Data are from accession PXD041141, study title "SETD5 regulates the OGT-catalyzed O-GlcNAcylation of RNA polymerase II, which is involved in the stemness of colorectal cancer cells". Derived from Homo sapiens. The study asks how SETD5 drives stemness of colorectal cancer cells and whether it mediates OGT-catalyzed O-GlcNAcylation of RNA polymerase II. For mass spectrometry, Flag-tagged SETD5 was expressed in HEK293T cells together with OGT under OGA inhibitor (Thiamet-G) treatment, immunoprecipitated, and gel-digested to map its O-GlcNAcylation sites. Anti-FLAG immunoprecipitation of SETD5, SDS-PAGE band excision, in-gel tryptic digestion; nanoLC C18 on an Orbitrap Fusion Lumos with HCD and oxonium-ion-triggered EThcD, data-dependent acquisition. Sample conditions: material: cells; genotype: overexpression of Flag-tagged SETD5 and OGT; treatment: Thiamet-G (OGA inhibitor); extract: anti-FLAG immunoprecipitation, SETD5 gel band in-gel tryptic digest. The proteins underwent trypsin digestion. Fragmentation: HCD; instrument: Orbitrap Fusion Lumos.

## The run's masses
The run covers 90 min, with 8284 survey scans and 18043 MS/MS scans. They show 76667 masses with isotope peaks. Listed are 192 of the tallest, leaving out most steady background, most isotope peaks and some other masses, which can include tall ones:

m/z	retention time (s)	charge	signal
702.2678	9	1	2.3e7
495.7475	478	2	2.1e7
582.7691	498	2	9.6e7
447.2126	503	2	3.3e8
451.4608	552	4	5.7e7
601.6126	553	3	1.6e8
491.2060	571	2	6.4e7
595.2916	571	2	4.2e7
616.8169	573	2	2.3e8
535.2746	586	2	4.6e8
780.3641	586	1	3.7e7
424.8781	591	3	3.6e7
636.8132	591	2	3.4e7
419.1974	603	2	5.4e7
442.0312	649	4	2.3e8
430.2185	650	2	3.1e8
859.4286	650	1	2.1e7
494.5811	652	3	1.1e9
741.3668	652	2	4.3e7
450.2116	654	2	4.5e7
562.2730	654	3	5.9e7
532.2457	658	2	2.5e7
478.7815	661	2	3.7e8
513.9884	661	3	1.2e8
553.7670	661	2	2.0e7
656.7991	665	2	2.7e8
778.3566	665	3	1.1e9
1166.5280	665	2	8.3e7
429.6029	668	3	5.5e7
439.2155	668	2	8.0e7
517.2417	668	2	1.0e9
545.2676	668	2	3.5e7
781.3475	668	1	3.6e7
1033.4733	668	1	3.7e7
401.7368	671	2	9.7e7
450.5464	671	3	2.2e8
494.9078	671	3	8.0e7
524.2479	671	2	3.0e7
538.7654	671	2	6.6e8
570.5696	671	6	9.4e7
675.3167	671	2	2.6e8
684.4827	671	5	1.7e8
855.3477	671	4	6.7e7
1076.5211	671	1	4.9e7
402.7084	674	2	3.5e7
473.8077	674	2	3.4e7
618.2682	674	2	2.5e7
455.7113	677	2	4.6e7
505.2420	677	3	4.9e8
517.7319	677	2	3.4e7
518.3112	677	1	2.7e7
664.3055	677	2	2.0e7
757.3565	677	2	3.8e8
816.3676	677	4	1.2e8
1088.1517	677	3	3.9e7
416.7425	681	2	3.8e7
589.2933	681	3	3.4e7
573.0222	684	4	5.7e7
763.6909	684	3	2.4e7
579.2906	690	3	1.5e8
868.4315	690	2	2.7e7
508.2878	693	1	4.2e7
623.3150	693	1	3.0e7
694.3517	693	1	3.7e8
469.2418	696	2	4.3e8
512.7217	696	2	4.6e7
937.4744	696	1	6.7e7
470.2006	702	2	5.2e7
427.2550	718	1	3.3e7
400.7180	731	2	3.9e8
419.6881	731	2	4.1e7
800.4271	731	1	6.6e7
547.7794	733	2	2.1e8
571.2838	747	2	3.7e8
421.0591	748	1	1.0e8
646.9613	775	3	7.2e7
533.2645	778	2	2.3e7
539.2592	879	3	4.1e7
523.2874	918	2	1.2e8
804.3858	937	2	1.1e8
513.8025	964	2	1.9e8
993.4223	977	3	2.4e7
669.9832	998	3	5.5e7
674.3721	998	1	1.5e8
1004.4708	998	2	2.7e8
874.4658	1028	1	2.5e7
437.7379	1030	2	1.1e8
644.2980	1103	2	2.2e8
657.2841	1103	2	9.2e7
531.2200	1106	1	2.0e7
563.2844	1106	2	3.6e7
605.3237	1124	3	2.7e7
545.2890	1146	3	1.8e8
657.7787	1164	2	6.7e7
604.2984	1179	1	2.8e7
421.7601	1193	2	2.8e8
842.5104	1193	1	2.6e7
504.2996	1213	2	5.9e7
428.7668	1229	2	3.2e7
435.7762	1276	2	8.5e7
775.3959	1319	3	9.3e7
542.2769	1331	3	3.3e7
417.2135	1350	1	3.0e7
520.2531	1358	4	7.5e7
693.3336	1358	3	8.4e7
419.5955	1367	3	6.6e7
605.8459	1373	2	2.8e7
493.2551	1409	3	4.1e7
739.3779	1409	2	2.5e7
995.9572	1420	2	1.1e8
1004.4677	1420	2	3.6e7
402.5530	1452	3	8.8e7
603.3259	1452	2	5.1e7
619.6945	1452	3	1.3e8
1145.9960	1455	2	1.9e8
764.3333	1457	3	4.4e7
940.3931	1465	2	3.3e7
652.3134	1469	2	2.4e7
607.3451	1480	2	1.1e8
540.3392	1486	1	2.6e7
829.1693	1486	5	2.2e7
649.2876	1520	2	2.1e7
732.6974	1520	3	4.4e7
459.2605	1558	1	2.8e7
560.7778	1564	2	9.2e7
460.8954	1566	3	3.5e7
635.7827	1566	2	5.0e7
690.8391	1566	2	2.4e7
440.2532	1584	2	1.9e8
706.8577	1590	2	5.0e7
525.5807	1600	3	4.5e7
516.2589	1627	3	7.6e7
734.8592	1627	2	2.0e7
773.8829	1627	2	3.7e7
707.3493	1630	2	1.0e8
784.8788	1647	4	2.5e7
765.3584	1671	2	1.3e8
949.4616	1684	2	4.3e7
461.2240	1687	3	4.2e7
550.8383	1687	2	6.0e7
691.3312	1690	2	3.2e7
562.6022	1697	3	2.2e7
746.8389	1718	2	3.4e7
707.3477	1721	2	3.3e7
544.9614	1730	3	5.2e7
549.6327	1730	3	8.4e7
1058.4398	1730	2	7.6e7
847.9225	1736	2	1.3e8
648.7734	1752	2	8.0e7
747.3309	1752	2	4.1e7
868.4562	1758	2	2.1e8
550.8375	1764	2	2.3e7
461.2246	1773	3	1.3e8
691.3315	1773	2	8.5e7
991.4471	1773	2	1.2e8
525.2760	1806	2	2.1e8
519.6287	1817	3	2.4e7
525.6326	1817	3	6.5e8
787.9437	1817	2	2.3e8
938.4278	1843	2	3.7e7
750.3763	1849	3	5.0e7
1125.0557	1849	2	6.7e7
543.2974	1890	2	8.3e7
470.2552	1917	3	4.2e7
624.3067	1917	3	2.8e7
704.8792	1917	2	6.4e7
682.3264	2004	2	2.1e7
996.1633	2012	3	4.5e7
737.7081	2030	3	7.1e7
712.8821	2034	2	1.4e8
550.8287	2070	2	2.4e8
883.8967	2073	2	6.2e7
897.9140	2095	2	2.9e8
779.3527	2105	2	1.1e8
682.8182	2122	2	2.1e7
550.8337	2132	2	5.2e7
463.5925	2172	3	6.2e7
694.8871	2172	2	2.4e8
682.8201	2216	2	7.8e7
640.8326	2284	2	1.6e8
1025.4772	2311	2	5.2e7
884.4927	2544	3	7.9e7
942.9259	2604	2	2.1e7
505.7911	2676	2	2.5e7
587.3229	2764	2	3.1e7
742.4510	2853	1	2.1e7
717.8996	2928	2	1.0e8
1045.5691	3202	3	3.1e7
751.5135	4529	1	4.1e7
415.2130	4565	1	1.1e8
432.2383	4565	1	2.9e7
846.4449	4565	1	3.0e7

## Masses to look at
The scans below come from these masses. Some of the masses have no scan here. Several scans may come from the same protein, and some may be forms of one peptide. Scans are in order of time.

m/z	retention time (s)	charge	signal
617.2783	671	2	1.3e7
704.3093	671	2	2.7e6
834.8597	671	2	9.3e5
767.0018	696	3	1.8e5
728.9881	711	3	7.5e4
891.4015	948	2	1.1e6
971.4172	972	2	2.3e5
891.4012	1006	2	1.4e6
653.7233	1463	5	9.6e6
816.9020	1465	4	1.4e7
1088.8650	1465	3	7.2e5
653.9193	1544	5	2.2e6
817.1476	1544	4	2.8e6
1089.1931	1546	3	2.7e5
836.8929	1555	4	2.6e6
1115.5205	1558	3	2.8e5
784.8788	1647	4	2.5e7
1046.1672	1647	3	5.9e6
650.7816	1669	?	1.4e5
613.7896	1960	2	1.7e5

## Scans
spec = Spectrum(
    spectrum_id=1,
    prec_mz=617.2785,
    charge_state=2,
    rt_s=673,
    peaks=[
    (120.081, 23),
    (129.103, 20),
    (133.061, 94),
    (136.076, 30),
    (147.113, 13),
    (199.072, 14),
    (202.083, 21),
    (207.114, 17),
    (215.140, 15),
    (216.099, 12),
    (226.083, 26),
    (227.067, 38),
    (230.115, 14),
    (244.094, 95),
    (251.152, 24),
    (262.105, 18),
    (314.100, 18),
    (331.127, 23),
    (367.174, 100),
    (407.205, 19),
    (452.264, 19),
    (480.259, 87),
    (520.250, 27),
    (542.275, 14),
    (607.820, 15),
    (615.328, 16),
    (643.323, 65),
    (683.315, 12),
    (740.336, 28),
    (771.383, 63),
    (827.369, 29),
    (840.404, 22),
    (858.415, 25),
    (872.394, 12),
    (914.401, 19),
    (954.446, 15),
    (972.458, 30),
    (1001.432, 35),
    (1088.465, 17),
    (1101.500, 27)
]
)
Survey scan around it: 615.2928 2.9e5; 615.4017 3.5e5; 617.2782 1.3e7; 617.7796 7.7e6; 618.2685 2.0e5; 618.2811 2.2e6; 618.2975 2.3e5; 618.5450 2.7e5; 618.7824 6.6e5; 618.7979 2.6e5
Peak identities: 133.061 y1 +N, 262.105 y2 +E, 230.115 b2 +TQ, 367.174 b3 +H, 480.259 b4 +L, 643.323 b5 +Y, 771.383 b6 +Q, 858.415 b7 +S, 972.458 b8 +N, 1101.500 b9 +E, 244.094 y2-H2O, 840.404 b7-H2O, 954.446 b8-H2O, 452.264 a4, 615.328 a5, 202.083 int(SN), 216.099 int(QS), 251.152 int(HL), 331.127 int(SNE), 542.275 int(QHLY), 136.076 Y immonium
Sequences that fit:
1. TQHLYQSNEN | 99%
From: Histone-lysine N-methyltransferase SETD5 (SETD5, Q9C0A6)

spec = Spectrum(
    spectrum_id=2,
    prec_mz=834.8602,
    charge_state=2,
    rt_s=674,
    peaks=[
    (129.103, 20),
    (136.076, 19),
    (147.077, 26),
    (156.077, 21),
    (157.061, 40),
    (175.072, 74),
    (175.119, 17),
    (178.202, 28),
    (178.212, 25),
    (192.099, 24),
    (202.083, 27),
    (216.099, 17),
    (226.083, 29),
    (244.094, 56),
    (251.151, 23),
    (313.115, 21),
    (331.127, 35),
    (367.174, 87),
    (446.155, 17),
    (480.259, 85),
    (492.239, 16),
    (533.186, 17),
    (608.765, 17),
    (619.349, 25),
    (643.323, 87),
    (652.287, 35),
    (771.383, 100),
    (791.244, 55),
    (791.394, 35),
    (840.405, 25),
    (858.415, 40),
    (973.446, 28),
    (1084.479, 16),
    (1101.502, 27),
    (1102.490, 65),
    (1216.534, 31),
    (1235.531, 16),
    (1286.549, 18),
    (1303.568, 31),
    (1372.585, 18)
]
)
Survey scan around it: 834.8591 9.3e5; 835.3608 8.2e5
Against scan 1, the neutral mass is about 435.16 Da heavier. The two peak together, so the shorter may have broken off the longer in the ion source. Recurring here: scan 1's b3, b4, b5, b6, b7 and b9.
Peak identities: 367.174 b3 +TQH, 480.259 b4 +L, 643.323 b5 +Y, 771.383 b6 +Q, 858.415 b7 +S, 1101.502 b9 +NE, 175.072 y2-H2O, 840.405 b7-H2O, 1084.479 b9-NH3, 1372.585 b12-NH3, 202.083 int(SN), 216.099 int(QS), 226.083 int(NE-H2O), 244.094 int(NE), 251.151 int(HL), 313.115 int(SNE-H2O), 331.127 int(SNE), 136.076 Y immonium
Sequences that fit:
1. TQHLYQSNENSSSSS | 90%
From: Histone-lysine N-methyltransferase SETD5 (SETD5, Q9C0A6)

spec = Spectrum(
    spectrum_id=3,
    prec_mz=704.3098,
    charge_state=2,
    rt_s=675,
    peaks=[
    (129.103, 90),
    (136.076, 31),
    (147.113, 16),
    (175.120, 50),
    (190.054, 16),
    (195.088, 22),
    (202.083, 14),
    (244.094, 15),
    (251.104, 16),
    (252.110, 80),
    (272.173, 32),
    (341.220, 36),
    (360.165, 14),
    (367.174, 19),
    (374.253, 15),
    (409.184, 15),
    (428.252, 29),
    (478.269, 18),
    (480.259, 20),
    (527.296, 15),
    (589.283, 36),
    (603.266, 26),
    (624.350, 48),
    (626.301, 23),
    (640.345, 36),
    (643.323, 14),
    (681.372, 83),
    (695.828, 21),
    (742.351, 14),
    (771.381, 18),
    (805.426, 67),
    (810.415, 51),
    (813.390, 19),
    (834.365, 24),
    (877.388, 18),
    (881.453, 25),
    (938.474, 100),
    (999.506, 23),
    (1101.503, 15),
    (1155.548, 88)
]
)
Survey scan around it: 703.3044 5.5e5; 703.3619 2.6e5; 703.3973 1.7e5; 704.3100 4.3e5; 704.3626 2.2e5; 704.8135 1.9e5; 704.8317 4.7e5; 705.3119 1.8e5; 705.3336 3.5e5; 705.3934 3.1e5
Compared with scan 1, the neutral mass is about 174.06 Da heavier. The two peak together, so the shorter may have broken off the longer in the ion source. Recurring here: that scan's b3, b4, b5, b6 and b9.
Peak identities: 367.174 b3 +TQH, 480.259 b4 +L, 643.323 b5 +Y, 771.381 b6 +Q, 1101.503 b9 +SNE, 626.301 b5-NH3, 136.076 Y immonium
Sequences that fit:
1. TQHLYQSNENSS | 80%
From: Histone-lysine N-methyltransferase SETD5 (SETD5, Q9C0A6), if the peptide is right

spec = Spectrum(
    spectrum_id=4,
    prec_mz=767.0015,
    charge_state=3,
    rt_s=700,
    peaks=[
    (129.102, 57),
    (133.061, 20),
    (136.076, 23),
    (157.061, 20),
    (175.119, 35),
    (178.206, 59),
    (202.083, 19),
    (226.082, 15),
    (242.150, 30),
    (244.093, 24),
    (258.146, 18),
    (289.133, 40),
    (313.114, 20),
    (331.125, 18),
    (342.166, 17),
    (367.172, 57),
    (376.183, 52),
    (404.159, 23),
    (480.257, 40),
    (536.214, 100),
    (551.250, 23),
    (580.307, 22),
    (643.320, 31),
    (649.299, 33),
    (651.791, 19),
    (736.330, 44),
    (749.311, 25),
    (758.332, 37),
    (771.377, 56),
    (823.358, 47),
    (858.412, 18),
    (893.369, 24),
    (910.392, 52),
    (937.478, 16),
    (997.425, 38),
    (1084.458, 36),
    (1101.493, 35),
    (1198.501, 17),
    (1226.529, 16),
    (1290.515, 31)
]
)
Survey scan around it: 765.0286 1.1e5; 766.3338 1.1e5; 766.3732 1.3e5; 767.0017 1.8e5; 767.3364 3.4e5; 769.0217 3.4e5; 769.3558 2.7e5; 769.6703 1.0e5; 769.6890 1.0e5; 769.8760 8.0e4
Relative to scan 2, the neutral mass is about 630.28 Da heavier. The peaks in common include that scan's b3, b4, b5, b6, b7 and b9.
Peak identities: 133.061 y1 +N, 376.183 y3 +KD, 536.214 y4 +C(+57.02), 649.299 y5 +I, 736.330 y6 +S, 823.358 y7 +S, 910.392 y8 +S, 997.425 y9 +S, 1084.458 y10 +S, 1198.501 y11 +N, 367.172 b3 +TQH, 480.257 b4 +L, 643.320 b5 +Y, 771.377 b6 +Q, 858.412 b7 +S, 1101.493 b9 +NE, 551.250 b9++, 651.791 b11++ +NS, 893.369 y8-NH3, 202.083 int(SN), 226.082 int(NE-H2O), 244.093 int(NE), 289.133 int(C(+57.02)K), 313.114 int(SNE-H2O), 331.125 int(SNE), 404.159 int(C(+57.02)KD), 136.076 Y immonium
Sequences that fit:
1. TQHLYQSNENSSSSSIC(+57.02)KDN | 99%
From: Histone-lysine N-methyltransferase SETD5 (SETD5, Q9C0A6)

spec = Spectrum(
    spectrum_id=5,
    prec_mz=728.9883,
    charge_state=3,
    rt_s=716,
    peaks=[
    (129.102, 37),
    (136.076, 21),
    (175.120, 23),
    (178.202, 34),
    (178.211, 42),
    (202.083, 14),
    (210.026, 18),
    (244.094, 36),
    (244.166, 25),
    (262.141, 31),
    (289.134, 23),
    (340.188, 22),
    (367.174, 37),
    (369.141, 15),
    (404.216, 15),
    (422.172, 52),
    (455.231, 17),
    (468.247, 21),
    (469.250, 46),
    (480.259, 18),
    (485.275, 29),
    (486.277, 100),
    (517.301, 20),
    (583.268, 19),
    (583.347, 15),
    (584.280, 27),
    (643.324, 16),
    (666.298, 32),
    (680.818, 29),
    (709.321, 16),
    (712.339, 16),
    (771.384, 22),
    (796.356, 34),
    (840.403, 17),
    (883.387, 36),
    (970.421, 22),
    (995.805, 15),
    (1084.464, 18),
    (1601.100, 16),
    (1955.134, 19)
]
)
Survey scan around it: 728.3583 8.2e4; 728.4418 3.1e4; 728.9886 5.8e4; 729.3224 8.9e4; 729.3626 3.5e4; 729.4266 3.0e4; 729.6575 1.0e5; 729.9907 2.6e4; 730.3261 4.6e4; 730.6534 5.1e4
Compared with scan 4, this peptide measures about 114.04 Da lighter. Recurring here: that scan's b3, b4, b5 and b6. Shifted by that mass: that scan's y3 to 262.141 (y2 here), y4 to 422.172 (y3 here), y7 to 709.321 (y6 here), y8 to 796.356 (y7 here), y9 to 883.387 (y8 here).
Peak identities: 262.141 y2 +KD, 422.172 y3 +C(+57.02), 709.321 y6 +SSI, 796.356 y7 +S, 883.387 y8 +S, 970.421 y9 +S, 1084.464 y10 +N, 367.174 b3 +TQH, 480.259 b4 +L, 643.324 b5 +Y, 771.384 b6 +Q, 840.403 b7-H2O, 136.076 Y immonium
Sequences that fit:
1. TQHLYQSNENSSSSSIC(+57.02)KD | 99%
From: Histone-lysine N-methyltransferase SETD5 (SETD5, Q9C0A6)

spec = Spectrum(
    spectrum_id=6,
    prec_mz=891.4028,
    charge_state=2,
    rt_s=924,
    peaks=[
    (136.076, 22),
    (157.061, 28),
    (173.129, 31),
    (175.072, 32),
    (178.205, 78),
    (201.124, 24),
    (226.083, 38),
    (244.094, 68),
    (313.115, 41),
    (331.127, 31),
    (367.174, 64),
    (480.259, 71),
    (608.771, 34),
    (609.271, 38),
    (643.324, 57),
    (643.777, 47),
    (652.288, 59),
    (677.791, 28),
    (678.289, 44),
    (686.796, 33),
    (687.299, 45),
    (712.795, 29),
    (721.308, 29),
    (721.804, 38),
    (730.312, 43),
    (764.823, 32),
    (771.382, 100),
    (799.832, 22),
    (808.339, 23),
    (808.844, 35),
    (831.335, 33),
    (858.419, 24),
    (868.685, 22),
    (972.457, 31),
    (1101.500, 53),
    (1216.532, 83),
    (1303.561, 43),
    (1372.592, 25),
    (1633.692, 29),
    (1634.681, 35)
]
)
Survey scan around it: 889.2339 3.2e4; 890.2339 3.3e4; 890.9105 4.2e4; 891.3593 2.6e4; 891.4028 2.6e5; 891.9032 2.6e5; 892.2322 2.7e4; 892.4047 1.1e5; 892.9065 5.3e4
Against scan 2, this peptide measures about 113.09 Da heavier. The peaks in common include scan 2's b3, b4, b5, b6, b7 and b9.
Peak identities: 367.174 b3 +TQH, 480.259 b4 +L, 643.324 b5 +Y, 771.382 b6 +Q, 858.419 b7 +S, 972.457 b8 +N, 1101.500 b9 +E, 201.124 y2-H2O, 1372.592 b12-NH3, 686.796 b12-NH3++, 730.312 b13-NH3++, 1633.692 b15-NH3, 313.115 int(SNE-H2O), 331.127 int(SNE), 136.076 Y immonium, 687.299 b12-NH3++ 13C
Sequences that fit:
1. TQHLYQSNENSSSSSI | 90%
From: Histone-lysine N-methyltransferase SETD5 (SETD5, Q9C0A6)

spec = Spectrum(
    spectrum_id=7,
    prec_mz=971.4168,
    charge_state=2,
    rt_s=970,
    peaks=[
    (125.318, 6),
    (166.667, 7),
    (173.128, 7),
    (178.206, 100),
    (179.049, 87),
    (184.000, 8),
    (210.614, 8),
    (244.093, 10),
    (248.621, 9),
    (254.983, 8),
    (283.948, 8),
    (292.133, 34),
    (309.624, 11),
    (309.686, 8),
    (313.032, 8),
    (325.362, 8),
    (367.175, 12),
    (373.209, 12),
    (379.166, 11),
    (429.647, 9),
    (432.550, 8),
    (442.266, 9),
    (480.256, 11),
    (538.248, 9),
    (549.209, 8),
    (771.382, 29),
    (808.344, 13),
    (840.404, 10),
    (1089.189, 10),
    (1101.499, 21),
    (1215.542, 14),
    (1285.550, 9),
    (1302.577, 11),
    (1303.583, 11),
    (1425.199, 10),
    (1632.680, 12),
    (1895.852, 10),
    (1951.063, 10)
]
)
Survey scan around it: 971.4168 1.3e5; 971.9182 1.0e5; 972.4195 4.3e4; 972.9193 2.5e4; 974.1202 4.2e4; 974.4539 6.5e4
Against scan 6, this peptide measures about 160.03 Da heavier. Recurring here: that scan's b3, b4, b6 and b9.
Peak identities: 179.049 y1 +C(+57.02), 292.133 y2 +I, 379.166 y3 +S, 367.175 b3 +TQH, 480.256 b4 +L, 771.382 b6 +YQ, 1101.499 b9 +SNE, 1215.542 b10 +N, 1302.577 b11 +S, 840.404 b7-H2O, 1285.550 b11-NH3, 1632.680 b15-H2O, 244.093 int(NE), 1303.583 b11 13C
Sequences that fit:
1. TQHLYQSNENSSSSSIC(+57.02) | 99%
From: Histone-lysine N-methyltransferase SETD5 (SETD5, Q9C0A6)

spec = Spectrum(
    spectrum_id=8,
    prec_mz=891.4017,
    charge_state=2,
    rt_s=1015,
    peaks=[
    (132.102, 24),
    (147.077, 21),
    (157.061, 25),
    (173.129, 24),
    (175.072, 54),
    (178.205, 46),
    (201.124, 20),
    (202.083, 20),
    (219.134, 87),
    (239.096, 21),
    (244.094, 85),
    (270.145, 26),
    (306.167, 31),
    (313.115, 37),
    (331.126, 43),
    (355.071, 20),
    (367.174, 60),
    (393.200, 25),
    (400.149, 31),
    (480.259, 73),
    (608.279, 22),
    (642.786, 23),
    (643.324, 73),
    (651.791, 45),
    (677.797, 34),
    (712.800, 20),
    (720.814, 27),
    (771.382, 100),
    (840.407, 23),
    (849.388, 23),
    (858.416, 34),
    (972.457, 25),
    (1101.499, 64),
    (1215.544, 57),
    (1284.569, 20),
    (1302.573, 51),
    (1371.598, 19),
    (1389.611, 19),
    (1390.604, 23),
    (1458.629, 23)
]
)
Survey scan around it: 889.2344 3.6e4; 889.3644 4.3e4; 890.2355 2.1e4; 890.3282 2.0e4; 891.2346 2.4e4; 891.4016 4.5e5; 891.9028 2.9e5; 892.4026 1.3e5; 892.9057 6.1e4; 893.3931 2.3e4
The same precursor as scan 6, but 2 min later. Shared peaks include that scan's b3, b4, b5, b6, b7, b8 and b9.
Peak identities: 132.102 y1 +I, 219.134 y2 +S, 306.167 y3 +S, 393.200 y4 +S, 367.174 b3 +TQH, 480.259 b4 +L, 643.324 b5 +Y, 771.382 b6 +Q, 858.416 b7 +S, 972.457 b8 +N, 1101.499 b9 +E, 1215.544 b10 +N, 608.279 b10++, 1302.573 b11 +S, 651.791 b11++, 1389.611 b12 +S, 201.124 y2-H2O, 840.407 b7-H2O, 1284.569 b11-H2O, 642.786 b11-H2O++, 1371.598 b12-H2O, 1458.629 b13-H2O, 147.077 int(SS-CO), 157.061 int(SS-H2O), 175.072 int(SS), 202.083 int(SN), 244.094 int(NE), 313.115 int(SNE-H2O), 331.126 int(SNE), 1390.604 b12 13C
Sequences that fit:
1. TQHLYQSNENSSSSSI | 99%
From: Histone-lysine N-methyltransferase SETD5 (SETD5, Q9C0A6)

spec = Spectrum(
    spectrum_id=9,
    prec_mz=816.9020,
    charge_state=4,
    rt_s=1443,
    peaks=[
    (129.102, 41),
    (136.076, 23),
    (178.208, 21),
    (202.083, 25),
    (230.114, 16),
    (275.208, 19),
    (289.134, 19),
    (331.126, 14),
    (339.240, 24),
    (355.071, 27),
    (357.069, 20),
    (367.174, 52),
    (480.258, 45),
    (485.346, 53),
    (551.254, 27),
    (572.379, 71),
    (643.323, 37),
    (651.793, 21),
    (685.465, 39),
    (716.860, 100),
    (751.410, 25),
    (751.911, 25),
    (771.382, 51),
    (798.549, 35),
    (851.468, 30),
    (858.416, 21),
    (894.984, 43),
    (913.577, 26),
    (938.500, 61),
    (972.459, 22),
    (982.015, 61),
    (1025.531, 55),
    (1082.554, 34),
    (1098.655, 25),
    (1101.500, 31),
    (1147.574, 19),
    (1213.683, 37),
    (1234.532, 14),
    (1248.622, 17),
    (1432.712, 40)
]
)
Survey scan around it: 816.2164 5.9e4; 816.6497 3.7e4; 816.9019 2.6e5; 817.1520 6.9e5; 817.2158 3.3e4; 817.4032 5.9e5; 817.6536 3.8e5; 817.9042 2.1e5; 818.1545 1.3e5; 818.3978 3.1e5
Compared with scan 4, this peptide measures about 965.60 Da heavier. The peaks in common include scan 4's b3, b4, b5, b6, b7, b9, b9++ and b11++. Shifted by that mass: scan 4's y1 to 1098.655 (y10 here).
Peak identities: 275.208 y2 +KK, 485.346 y4 +PL, 572.379 y5 +S, 685.465 y6 +L, 798.549 y7 +L, 913.577 y8 +D, 1098.655 y10 +NA, 1213.683 y11 +D, 751.410 y13++ +C(+57.02)K, 851.468 y15++ +SI, 894.984 y16++ +S, 938.500 y17++ +S, 982.015 y18++ +S, 1025.531 y19++ +S, 1082.554 y20++ +N, 230.114 b2 +TQ, 367.174 b3 +H, 480.258 b4 +L, 643.323 b5 +Y, 771.382 b6 +Q, 858.416 b7 +S, 972.459 b8 +N, 1101.500 b9 +E, 551.254 b9++, 651.793 b11++ +NS, 129.102 y1-H2O, 202.083 int(SN), 289.134 int(C(+57.02)K), 331.126 int(SNE), 339.240 int(PLK), 136.076 Y immonium, 751.911 y13++ 13C
Sequences that fit:
1. TQHLYQSNENSSSSSIC(+57.02)KDNADLLSPLKK | 99%
From: Histone-lysine N-methyltransferase SETD5 (SETD5, Q9C0A6)

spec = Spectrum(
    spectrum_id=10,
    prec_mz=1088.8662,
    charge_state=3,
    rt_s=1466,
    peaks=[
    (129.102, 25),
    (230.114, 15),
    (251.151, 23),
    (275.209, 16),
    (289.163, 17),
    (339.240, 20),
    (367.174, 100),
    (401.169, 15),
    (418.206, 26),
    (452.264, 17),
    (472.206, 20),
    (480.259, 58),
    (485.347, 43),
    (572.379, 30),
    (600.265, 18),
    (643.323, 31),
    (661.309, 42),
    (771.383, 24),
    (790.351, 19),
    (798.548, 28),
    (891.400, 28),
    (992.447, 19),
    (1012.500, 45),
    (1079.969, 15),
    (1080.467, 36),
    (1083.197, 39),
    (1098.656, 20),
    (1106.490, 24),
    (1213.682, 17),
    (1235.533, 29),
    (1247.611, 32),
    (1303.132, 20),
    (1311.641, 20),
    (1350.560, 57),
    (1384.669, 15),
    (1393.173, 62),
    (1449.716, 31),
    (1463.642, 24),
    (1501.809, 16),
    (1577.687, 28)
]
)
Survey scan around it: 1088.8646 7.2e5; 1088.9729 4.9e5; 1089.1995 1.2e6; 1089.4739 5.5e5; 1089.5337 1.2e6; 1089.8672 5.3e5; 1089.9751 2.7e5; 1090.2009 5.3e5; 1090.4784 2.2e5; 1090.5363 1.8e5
The same neutral mass as scan 9, in a different charge state and at about the same time. Shared peaks include that scan's b5, b6, y2, y4, y5, y7, y10 and y11.
Peak identities: 275.209 y2 +KK, 485.347 y4 +PL, 572.379 y5 +S, 798.548 y7 +LL, 1098.656 y10 +NAD, 1213.682 y11 +D, 1501.809 y13 +C(+57.02)K, 1247.611 y23++, 1311.641 y24++ +Q, 1393.173 y25++ +Y, 1449.716 y26++ +L, 1012.500 y27+++ +H, 230.114 b2 +TQ, 367.174 b3 +H, 480.259 b4 +L, 643.323 b5 +Y, 771.383 b6 +Q, 129.102 y1-H2O, 1303.132 y24-NH3++, 1384.669 y25-NH3++, 452.264 a4, 1083.197 precursor-NH3+++, 251.151 int(HL), 339.240 int(PLK)
Sequences that fit:
1. TQHLYQSNENSSSSSIC(+57.02)KDNADLLSPLKK | 90%
From: Histone-lysine N-methyltransferase SETD5 (SETD5, Q9C0A6)

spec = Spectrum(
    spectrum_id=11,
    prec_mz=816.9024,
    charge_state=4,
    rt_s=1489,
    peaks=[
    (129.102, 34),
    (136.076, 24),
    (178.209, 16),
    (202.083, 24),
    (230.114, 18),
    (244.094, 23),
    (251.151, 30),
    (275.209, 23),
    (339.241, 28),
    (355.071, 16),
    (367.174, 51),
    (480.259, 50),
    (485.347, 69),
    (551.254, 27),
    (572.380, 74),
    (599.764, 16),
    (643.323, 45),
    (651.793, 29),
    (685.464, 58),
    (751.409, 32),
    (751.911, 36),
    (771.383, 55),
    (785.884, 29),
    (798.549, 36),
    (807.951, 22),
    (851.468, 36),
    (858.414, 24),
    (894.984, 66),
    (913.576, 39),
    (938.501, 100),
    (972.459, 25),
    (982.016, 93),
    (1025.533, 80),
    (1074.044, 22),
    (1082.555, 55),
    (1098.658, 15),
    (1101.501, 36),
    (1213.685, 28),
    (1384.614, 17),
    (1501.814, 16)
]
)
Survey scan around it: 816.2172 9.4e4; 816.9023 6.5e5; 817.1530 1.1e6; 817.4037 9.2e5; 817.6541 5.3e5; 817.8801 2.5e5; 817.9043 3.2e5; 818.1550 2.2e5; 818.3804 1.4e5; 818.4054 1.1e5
The same precursor as scan 9. Shared peaks include that scan's y11, y13++, y15++, y16++, y17++, y18++, y19++ and y20++.
Peak identities: 275.209 y2 +KK, 485.347 y4 +PL, 572.380 y5 +S, 685.464 y6 +L, 798.549 y7 +L, 913.576 y8 +D, 1098.658 y10 +NA, 1213.685 y11 +D, 1501.814 y13 +C(+57.02)K, 751.409 y13++, 807.951 y14++ +I, 851.468 y15++ +S, 894.984 y16++ +S, 938.501 y17++ +S, 982.016 y18++ +S, 1025.533 y19++ +S, 1082.555 y20++ +N, 230.114 b2 +TQ, 367.174 b3 +H, 480.259 b4 +L, 643.323 b5 +Y, 771.383 b6 +Q, 858.414 b7 +S, 972.459 b8 +N, 1101.501 b9 +E, 551.254 b9++, 651.793 b11++ +NS, 129.102 y1-H2O, 1074.044 y20-NH3++, 599.764 b10-NH3++, 202.083 int(SN), 244.094 int(NE), 251.151 int(HL), 339.241 int(PLK), 136.076 Y immonium, 751.911 y13++ 13C
Sequences that fit:
1. TQHLYQSNENSSSSSIC(+57.02)KDNADLLSPLKK | 99%
From: Histone-lysine N-methyltransferase SETD5 (SETD5, Q9C0A6)

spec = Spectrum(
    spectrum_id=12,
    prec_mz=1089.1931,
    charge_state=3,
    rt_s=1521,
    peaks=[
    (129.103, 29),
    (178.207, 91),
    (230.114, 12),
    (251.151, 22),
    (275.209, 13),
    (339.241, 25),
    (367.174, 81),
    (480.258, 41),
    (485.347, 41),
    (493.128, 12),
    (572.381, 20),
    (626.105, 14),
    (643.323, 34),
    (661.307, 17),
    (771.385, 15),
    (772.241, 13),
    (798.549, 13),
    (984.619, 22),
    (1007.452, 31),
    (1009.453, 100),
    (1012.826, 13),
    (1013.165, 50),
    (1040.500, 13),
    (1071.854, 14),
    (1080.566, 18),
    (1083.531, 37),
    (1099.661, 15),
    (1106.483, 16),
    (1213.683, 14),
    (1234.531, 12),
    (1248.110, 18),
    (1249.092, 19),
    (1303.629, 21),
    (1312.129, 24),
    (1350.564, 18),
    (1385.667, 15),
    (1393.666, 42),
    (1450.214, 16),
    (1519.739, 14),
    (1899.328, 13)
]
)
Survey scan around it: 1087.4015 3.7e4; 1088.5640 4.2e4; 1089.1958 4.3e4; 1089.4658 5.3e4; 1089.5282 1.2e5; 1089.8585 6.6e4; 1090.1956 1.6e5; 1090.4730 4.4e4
Peak identities: 275.209 y2 +KK, 485.347 y4 +PL, 572.381 y5 +S, 798.549 y7 +LL, 984.619 y9 +AD, 1213.683 y11 +DN, 1248.110 y23++, 1312.129 y24++ +Q, 1393.666 y25++ +Y, 1450.214 y26++ +L, 1012.826 y27+++ +H, 230.114 b2 +TQ, 367.174 b3 +H, 480.258 b4 +L, 643.323 b5 +Y, 771.385 b6 +Q, 1234.531 b22++, 129.103 y1-H2O, 1303.629 y24-NH3++, 1083.531 precursor-NH3+++, 251.151 int(HL), 339.241 int(PLK)
Sequences that fit:
1. TQHLYQSN(+0.98)ENSSSSSIC(+57.02)KDNADLLSPLKK | 30%
2. TQHLYQSNEN(+0.98)SSSSSIC(+57.02)KDNADLLSPLKK | 30%
3. TQHLYQSNENSSSSSIC(+57.02)KDN(+0.98)ADLLSPLKK | 25%
Localization is not certain.
From: Histone-lysine N-methyltransferase SETD5 (SETD5, Q9C0A6)

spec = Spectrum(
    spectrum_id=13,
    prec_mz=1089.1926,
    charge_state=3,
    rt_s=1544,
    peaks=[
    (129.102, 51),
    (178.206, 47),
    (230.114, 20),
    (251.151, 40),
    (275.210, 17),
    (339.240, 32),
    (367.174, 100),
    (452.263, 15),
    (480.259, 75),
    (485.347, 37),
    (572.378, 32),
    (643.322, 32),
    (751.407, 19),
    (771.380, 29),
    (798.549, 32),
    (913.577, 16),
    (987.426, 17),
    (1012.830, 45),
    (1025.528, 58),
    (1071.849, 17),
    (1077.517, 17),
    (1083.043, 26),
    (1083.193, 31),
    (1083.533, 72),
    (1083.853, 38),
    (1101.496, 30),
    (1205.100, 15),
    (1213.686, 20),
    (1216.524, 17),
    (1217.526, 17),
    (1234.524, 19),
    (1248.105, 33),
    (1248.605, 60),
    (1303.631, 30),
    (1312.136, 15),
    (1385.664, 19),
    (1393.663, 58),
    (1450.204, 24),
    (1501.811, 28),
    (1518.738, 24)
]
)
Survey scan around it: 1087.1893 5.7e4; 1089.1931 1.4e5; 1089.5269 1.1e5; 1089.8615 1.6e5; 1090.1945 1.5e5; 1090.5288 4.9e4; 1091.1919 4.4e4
Compared with scan 11, this peptide measures about 0.98 Da heavier. Shared peaks include scan 11's y4, y5, y7, y8, y11, y13, y13++ and y19++. Moved by the same mass, divided by the ion's charge: scan 11's y20++ to 1083.043.
Peak identities: 275.210 y2 +KK, 485.347 y4 +PL, 572.378 y5 +S, 798.549 y7 +LL, 913.577 y8 +D, 1213.686 y11 +DNA, 1501.811 y13 +C(+57.02)K, 751.407 y13++, 1025.528 y19++, 1083.043 y20++ +N(+0.98), 1248.105 y23++ +SNE, 1312.136 y24++ +Q, 1393.663 y25++ +Y, 1450.204 y26++ +L, 1518.738 y27++ +H, 1012.830 y27+++, 230.114 b2 +TQ, 367.174 b3 +H, 480.259 b4 +L, 643.322 b5 +Y, 771.380 b6 +Q, 1101.496 b9 +SNE, 1216.524 b10 +N(+0.98), 1234.524 b22++, 129.102 y1-H2O, 1303.631 y24-NH3++, 452.263 a4, 1083.193 precursor-H2O+++, 1083.533 precursor-NH3+++, 251.151 int(HL), 339.240 int(PLK), 1217.526 b10 13C, 1248.605 y23++ 13C
Sequences that fit:
1. TQHLYQSNEN(+0.98)SSSSSIC(+57.02)KDNADLLSPLKK | 99%
From: Histone-lysine N-methyltransferase SETD5 (SETD5, Q9C0A6)

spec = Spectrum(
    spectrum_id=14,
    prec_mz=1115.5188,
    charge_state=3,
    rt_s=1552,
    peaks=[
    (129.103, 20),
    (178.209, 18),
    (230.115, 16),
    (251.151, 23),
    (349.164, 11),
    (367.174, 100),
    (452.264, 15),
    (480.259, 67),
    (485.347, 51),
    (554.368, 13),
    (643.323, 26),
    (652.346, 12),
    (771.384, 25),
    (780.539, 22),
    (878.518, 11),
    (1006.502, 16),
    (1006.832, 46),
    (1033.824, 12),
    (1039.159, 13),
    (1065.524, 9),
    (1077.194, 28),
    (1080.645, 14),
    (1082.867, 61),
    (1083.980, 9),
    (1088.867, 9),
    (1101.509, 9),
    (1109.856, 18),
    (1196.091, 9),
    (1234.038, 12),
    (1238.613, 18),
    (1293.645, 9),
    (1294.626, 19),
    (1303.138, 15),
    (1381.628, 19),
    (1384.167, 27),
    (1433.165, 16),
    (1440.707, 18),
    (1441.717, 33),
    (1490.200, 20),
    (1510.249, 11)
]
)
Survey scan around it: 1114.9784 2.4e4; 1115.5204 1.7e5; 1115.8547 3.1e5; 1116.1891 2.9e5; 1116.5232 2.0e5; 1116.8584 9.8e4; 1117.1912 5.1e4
Compared with scan 11, the neutral mass is about 79.95 Da heavier. The peaks in common include scan 11's b2, b3, b4, b5, b6, b9 and y4. Shifted by that mass, divided by the ion's charge: that scan's y5 to 652.346, y7 to 878.518, y11 to 1293.645, y19++ to 1065.524.
Peak identities: 485.347 y4, 652.346 y5 +S(+79.97), 878.518 y7 +LL, 1293.645 y11, 1065.524 y19++, 1433.165 y25++, 1039.159 y27+++ +HL, 230.115 b2 +TQ, 367.174 b3 +H, 480.259 b4 +L, 643.323 b5 +Y, 771.384 b6 +Q, 1101.509 b9 +SNE, 1083.980 b19++, 1234.038 b22++ +NAD, 129.103 y1-H2O, 554.368 y5-H3PO4, 780.539 y7-H3PO4, 1080.645 y10-H3PO4, 1238.613 y23-H3PO4++, 1384.167 y25-H3PO4++, 1440.707 y26-H3PO4++, 349.164 b3-H2O, 1381.628 b25-H3PO4++, 452.264 a4, 1082.867 precursor-H3PO4+++, 1109.856 precursor-NH3+++, 251.151 int(HL)
Sequences that fit:
1. TQHLYQSNENSSSSSIC(+57.02)KDNADLLS(+79.97)PLKK | 90%
From: Histone-lysine N-methyltransferase SETD5 (SETD5, Q9C0A6)

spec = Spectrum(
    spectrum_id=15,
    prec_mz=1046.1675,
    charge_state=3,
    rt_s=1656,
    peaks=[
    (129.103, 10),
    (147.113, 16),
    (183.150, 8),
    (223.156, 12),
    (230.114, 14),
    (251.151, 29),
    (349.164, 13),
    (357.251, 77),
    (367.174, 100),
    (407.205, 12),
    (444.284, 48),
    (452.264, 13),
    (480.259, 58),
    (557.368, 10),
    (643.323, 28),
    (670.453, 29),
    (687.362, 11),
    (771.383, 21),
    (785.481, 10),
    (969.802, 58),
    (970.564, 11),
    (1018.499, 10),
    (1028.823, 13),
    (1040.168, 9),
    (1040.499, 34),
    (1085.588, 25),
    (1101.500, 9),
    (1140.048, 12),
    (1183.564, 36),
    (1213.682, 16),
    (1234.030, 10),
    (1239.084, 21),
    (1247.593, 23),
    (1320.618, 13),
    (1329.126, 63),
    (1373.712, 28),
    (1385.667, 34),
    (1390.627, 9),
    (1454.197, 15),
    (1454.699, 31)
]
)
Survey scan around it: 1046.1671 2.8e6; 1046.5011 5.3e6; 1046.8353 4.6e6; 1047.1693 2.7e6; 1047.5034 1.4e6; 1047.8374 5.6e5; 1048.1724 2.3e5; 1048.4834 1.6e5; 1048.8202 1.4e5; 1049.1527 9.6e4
Relative to scan 10, the neutral mass is about 128.10 Da lighter. Shared peaks include scan 10's b2, b3, b4, b5 and b6. Shifted by that mass: scan 10's y2 to 147.113 (y1 here), y4 to 357.251 (y3 here), y5 to 444.284 (y4 here), y7 to 670.453 (y6 here), y10 to 970.564 (y9 here).
Peak identities: 147.113 y1 +K, 357.251 y3 +PL, 444.284 y4 +S, 557.368 y5 +L, 670.453 y6 +L, 785.481 y7 +D, 970.564 y9 +NA, 1085.588 y10 +D, 1213.682 y11 +K, 1373.712 y12 +C(+57.02), 687.362 y12++, 1018.499 y19++, 1140.048 y21++ +NE, 1183.564 y22++ +S, 1247.593 y23++ +Q, 1329.126 y24++ +Y, 1385.667 y25++ +L, 1454.197 y26++ +H, 969.802 y26+++, 230.114 b2 +TQ, 367.174 b3 +H, 480.259 b4 +L, 643.323 b5 +Y, 771.383 b6 +Q, 1101.500 b9 +SNE, 1234.030 b22++, 1390.627 b25++ +LLS, 129.103 y1-H2O, 1239.084 y23-NH3++, 1320.618 y24-NH3++, 349.164 b3-H2O, 452.264 a4, 1040.168 precursor-H2O+++, 1040.499 precursor-NH3+++, 223.156 int(HL-CO), 251.151 int(HL), 1454.699 y26++ 13C
Sequences that fit:
1. TQHLYQSNENSSSSSIC(+57.02)KDNADLLSPLK | 99%
From: Histone-lysine N-methyltransferase SETD5 (SETD5, Q9C0A6)

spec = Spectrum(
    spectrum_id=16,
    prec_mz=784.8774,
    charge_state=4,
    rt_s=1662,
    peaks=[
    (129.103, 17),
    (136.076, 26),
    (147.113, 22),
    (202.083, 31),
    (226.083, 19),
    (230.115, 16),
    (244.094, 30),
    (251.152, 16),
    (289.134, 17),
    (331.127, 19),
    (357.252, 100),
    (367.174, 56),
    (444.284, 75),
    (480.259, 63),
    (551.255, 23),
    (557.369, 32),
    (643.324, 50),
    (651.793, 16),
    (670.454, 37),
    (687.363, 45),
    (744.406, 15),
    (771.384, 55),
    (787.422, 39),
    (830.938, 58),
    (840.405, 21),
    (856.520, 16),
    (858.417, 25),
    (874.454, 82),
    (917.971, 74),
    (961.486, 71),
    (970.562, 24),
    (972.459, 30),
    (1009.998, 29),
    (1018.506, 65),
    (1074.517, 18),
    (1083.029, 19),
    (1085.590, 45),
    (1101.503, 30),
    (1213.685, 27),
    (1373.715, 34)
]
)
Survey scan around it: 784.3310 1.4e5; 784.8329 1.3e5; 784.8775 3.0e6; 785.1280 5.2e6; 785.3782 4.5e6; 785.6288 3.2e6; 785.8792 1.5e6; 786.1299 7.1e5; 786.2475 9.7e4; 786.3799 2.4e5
Same neutral mass as scan 15, in a different charge state and at about the same time. Shared peaks include scan 15's y5, y6, y9, y10, y11, y12, y12++ and y19++.
Peak identities: 147.113 y1 +K, 357.252 y3 +PL, 444.284 y4 +S, 557.369 y5 +L, 670.454 y6 +L, 856.520 y8 +AD, 970.562 y9 +N, 1085.590 y10 +D, 1213.685 y11 +K, 1373.715 y12 +C(+57.02), 687.363 y12++, 787.422 y14++ +SI, 830.938 y15++ +S, 874.454 y16++ +S, 917.971 y17++ +S, 961.486 y18++ +S, 1018.506 y19++ +N, 1083.029 y20++ +E, 230.115 b2 +TQ, 367.174 b3 +H, 480.259 b4 +L, 643.324 b5 +Y, 771.384 b6 +Q, 858.417 b7 +S, 972.459 b8 +N, 1101.503 b9 +E, 551.255 b9++, 651.793 b11++ +NS, 129.103 y1-H2O, 1009.998 y19-NH3++, 1074.517 y20-NH3++, 840.405 b7-H2O, 202.083 int(SN), 226.083 int(NE-H2O), 244.094 int(NE), 251.152 int(HL), 289.134 int(C(+57.02)K), 331.127 int(SNE), 136.076 Y immonium
Sequences that fit:
1. TQHLYQSNENSSSSSIC(+57.02)KDNADLLSPLK | 99%
From: Histone-lysine N-methyltransferase SETD5 (SETD5, Q9C0A6)

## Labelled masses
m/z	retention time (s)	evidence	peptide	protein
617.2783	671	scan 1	TQHLYQSNEN	SETD5
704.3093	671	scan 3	TQHLYQSNENSS (uncertain)	SETD5, if the peptide is right
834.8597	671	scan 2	TQHLYQSNENSSSSS	SETD5
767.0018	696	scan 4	TQHLYQSNENSSSSSIC(+57.02)KDN	SETD5
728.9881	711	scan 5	TQHLYQSNENSSSSSIC(+57.02)KD	SETD5
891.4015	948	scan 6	TQHLYQSNENSSSSSI	SETD5
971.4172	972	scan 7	TQHLYQSNENSSSSSIC(+57.02)	SETD5
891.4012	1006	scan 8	TQHLYQSNENSSSSSI	SETD5
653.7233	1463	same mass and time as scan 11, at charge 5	TQHLYQSNENSSSSSIC(+57.02)KDNADLLSPLKK	SETD5
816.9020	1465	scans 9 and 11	TQHLYQSNENSSSSSIC(+57.02)KDNADLLSPLKK	SETD5
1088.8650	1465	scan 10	TQHLYQSNENSSSSSIC(+57.02)KDNADLLSPLKK	SETD5
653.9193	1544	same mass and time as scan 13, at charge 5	TQHLYQSNEN(+0.98)SSSSSIC(+57.02)KDNADLLSPLKK	SETD5
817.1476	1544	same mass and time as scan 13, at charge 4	TQHLYQSNEN(+0.98)SSSSSIC(+57.02)KDNADLLSPLKK	SETD5
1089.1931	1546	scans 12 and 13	TQHLYQSNEN(+0.98)SSSSSIC(+57.02)KDNADLLSPLKK	SETD5
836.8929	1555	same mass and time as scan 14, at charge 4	TQHLYQSNENSSSSSIC(+57.02)KDNADLLS(+79.97)PLKK	SETD5
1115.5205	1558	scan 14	TQHLYQSNENSSSSSIC(+57.02)KDNADLLS(+79.97)PLKK	SETD5
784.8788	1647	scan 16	TQHLYQSNENSSSSSIC(+57.02)KDNADLLSPLK	SETD5
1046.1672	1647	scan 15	TQHLYQSNENSSSSSIC(+57.02)KDNADLLSPLK	SETD5
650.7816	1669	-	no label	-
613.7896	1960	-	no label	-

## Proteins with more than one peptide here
- Scans 1, 2, 4, 5, 6, 7, 8, 9, 10, 11, 12, 13, 14, 15 and 16: 8 peptides of Histone-lysine N-methyltransferase SETD5 (SETD5, Q9C0A6). These scans cover residues 805-833 of its 1442 residues. Scan 3 may belong here too.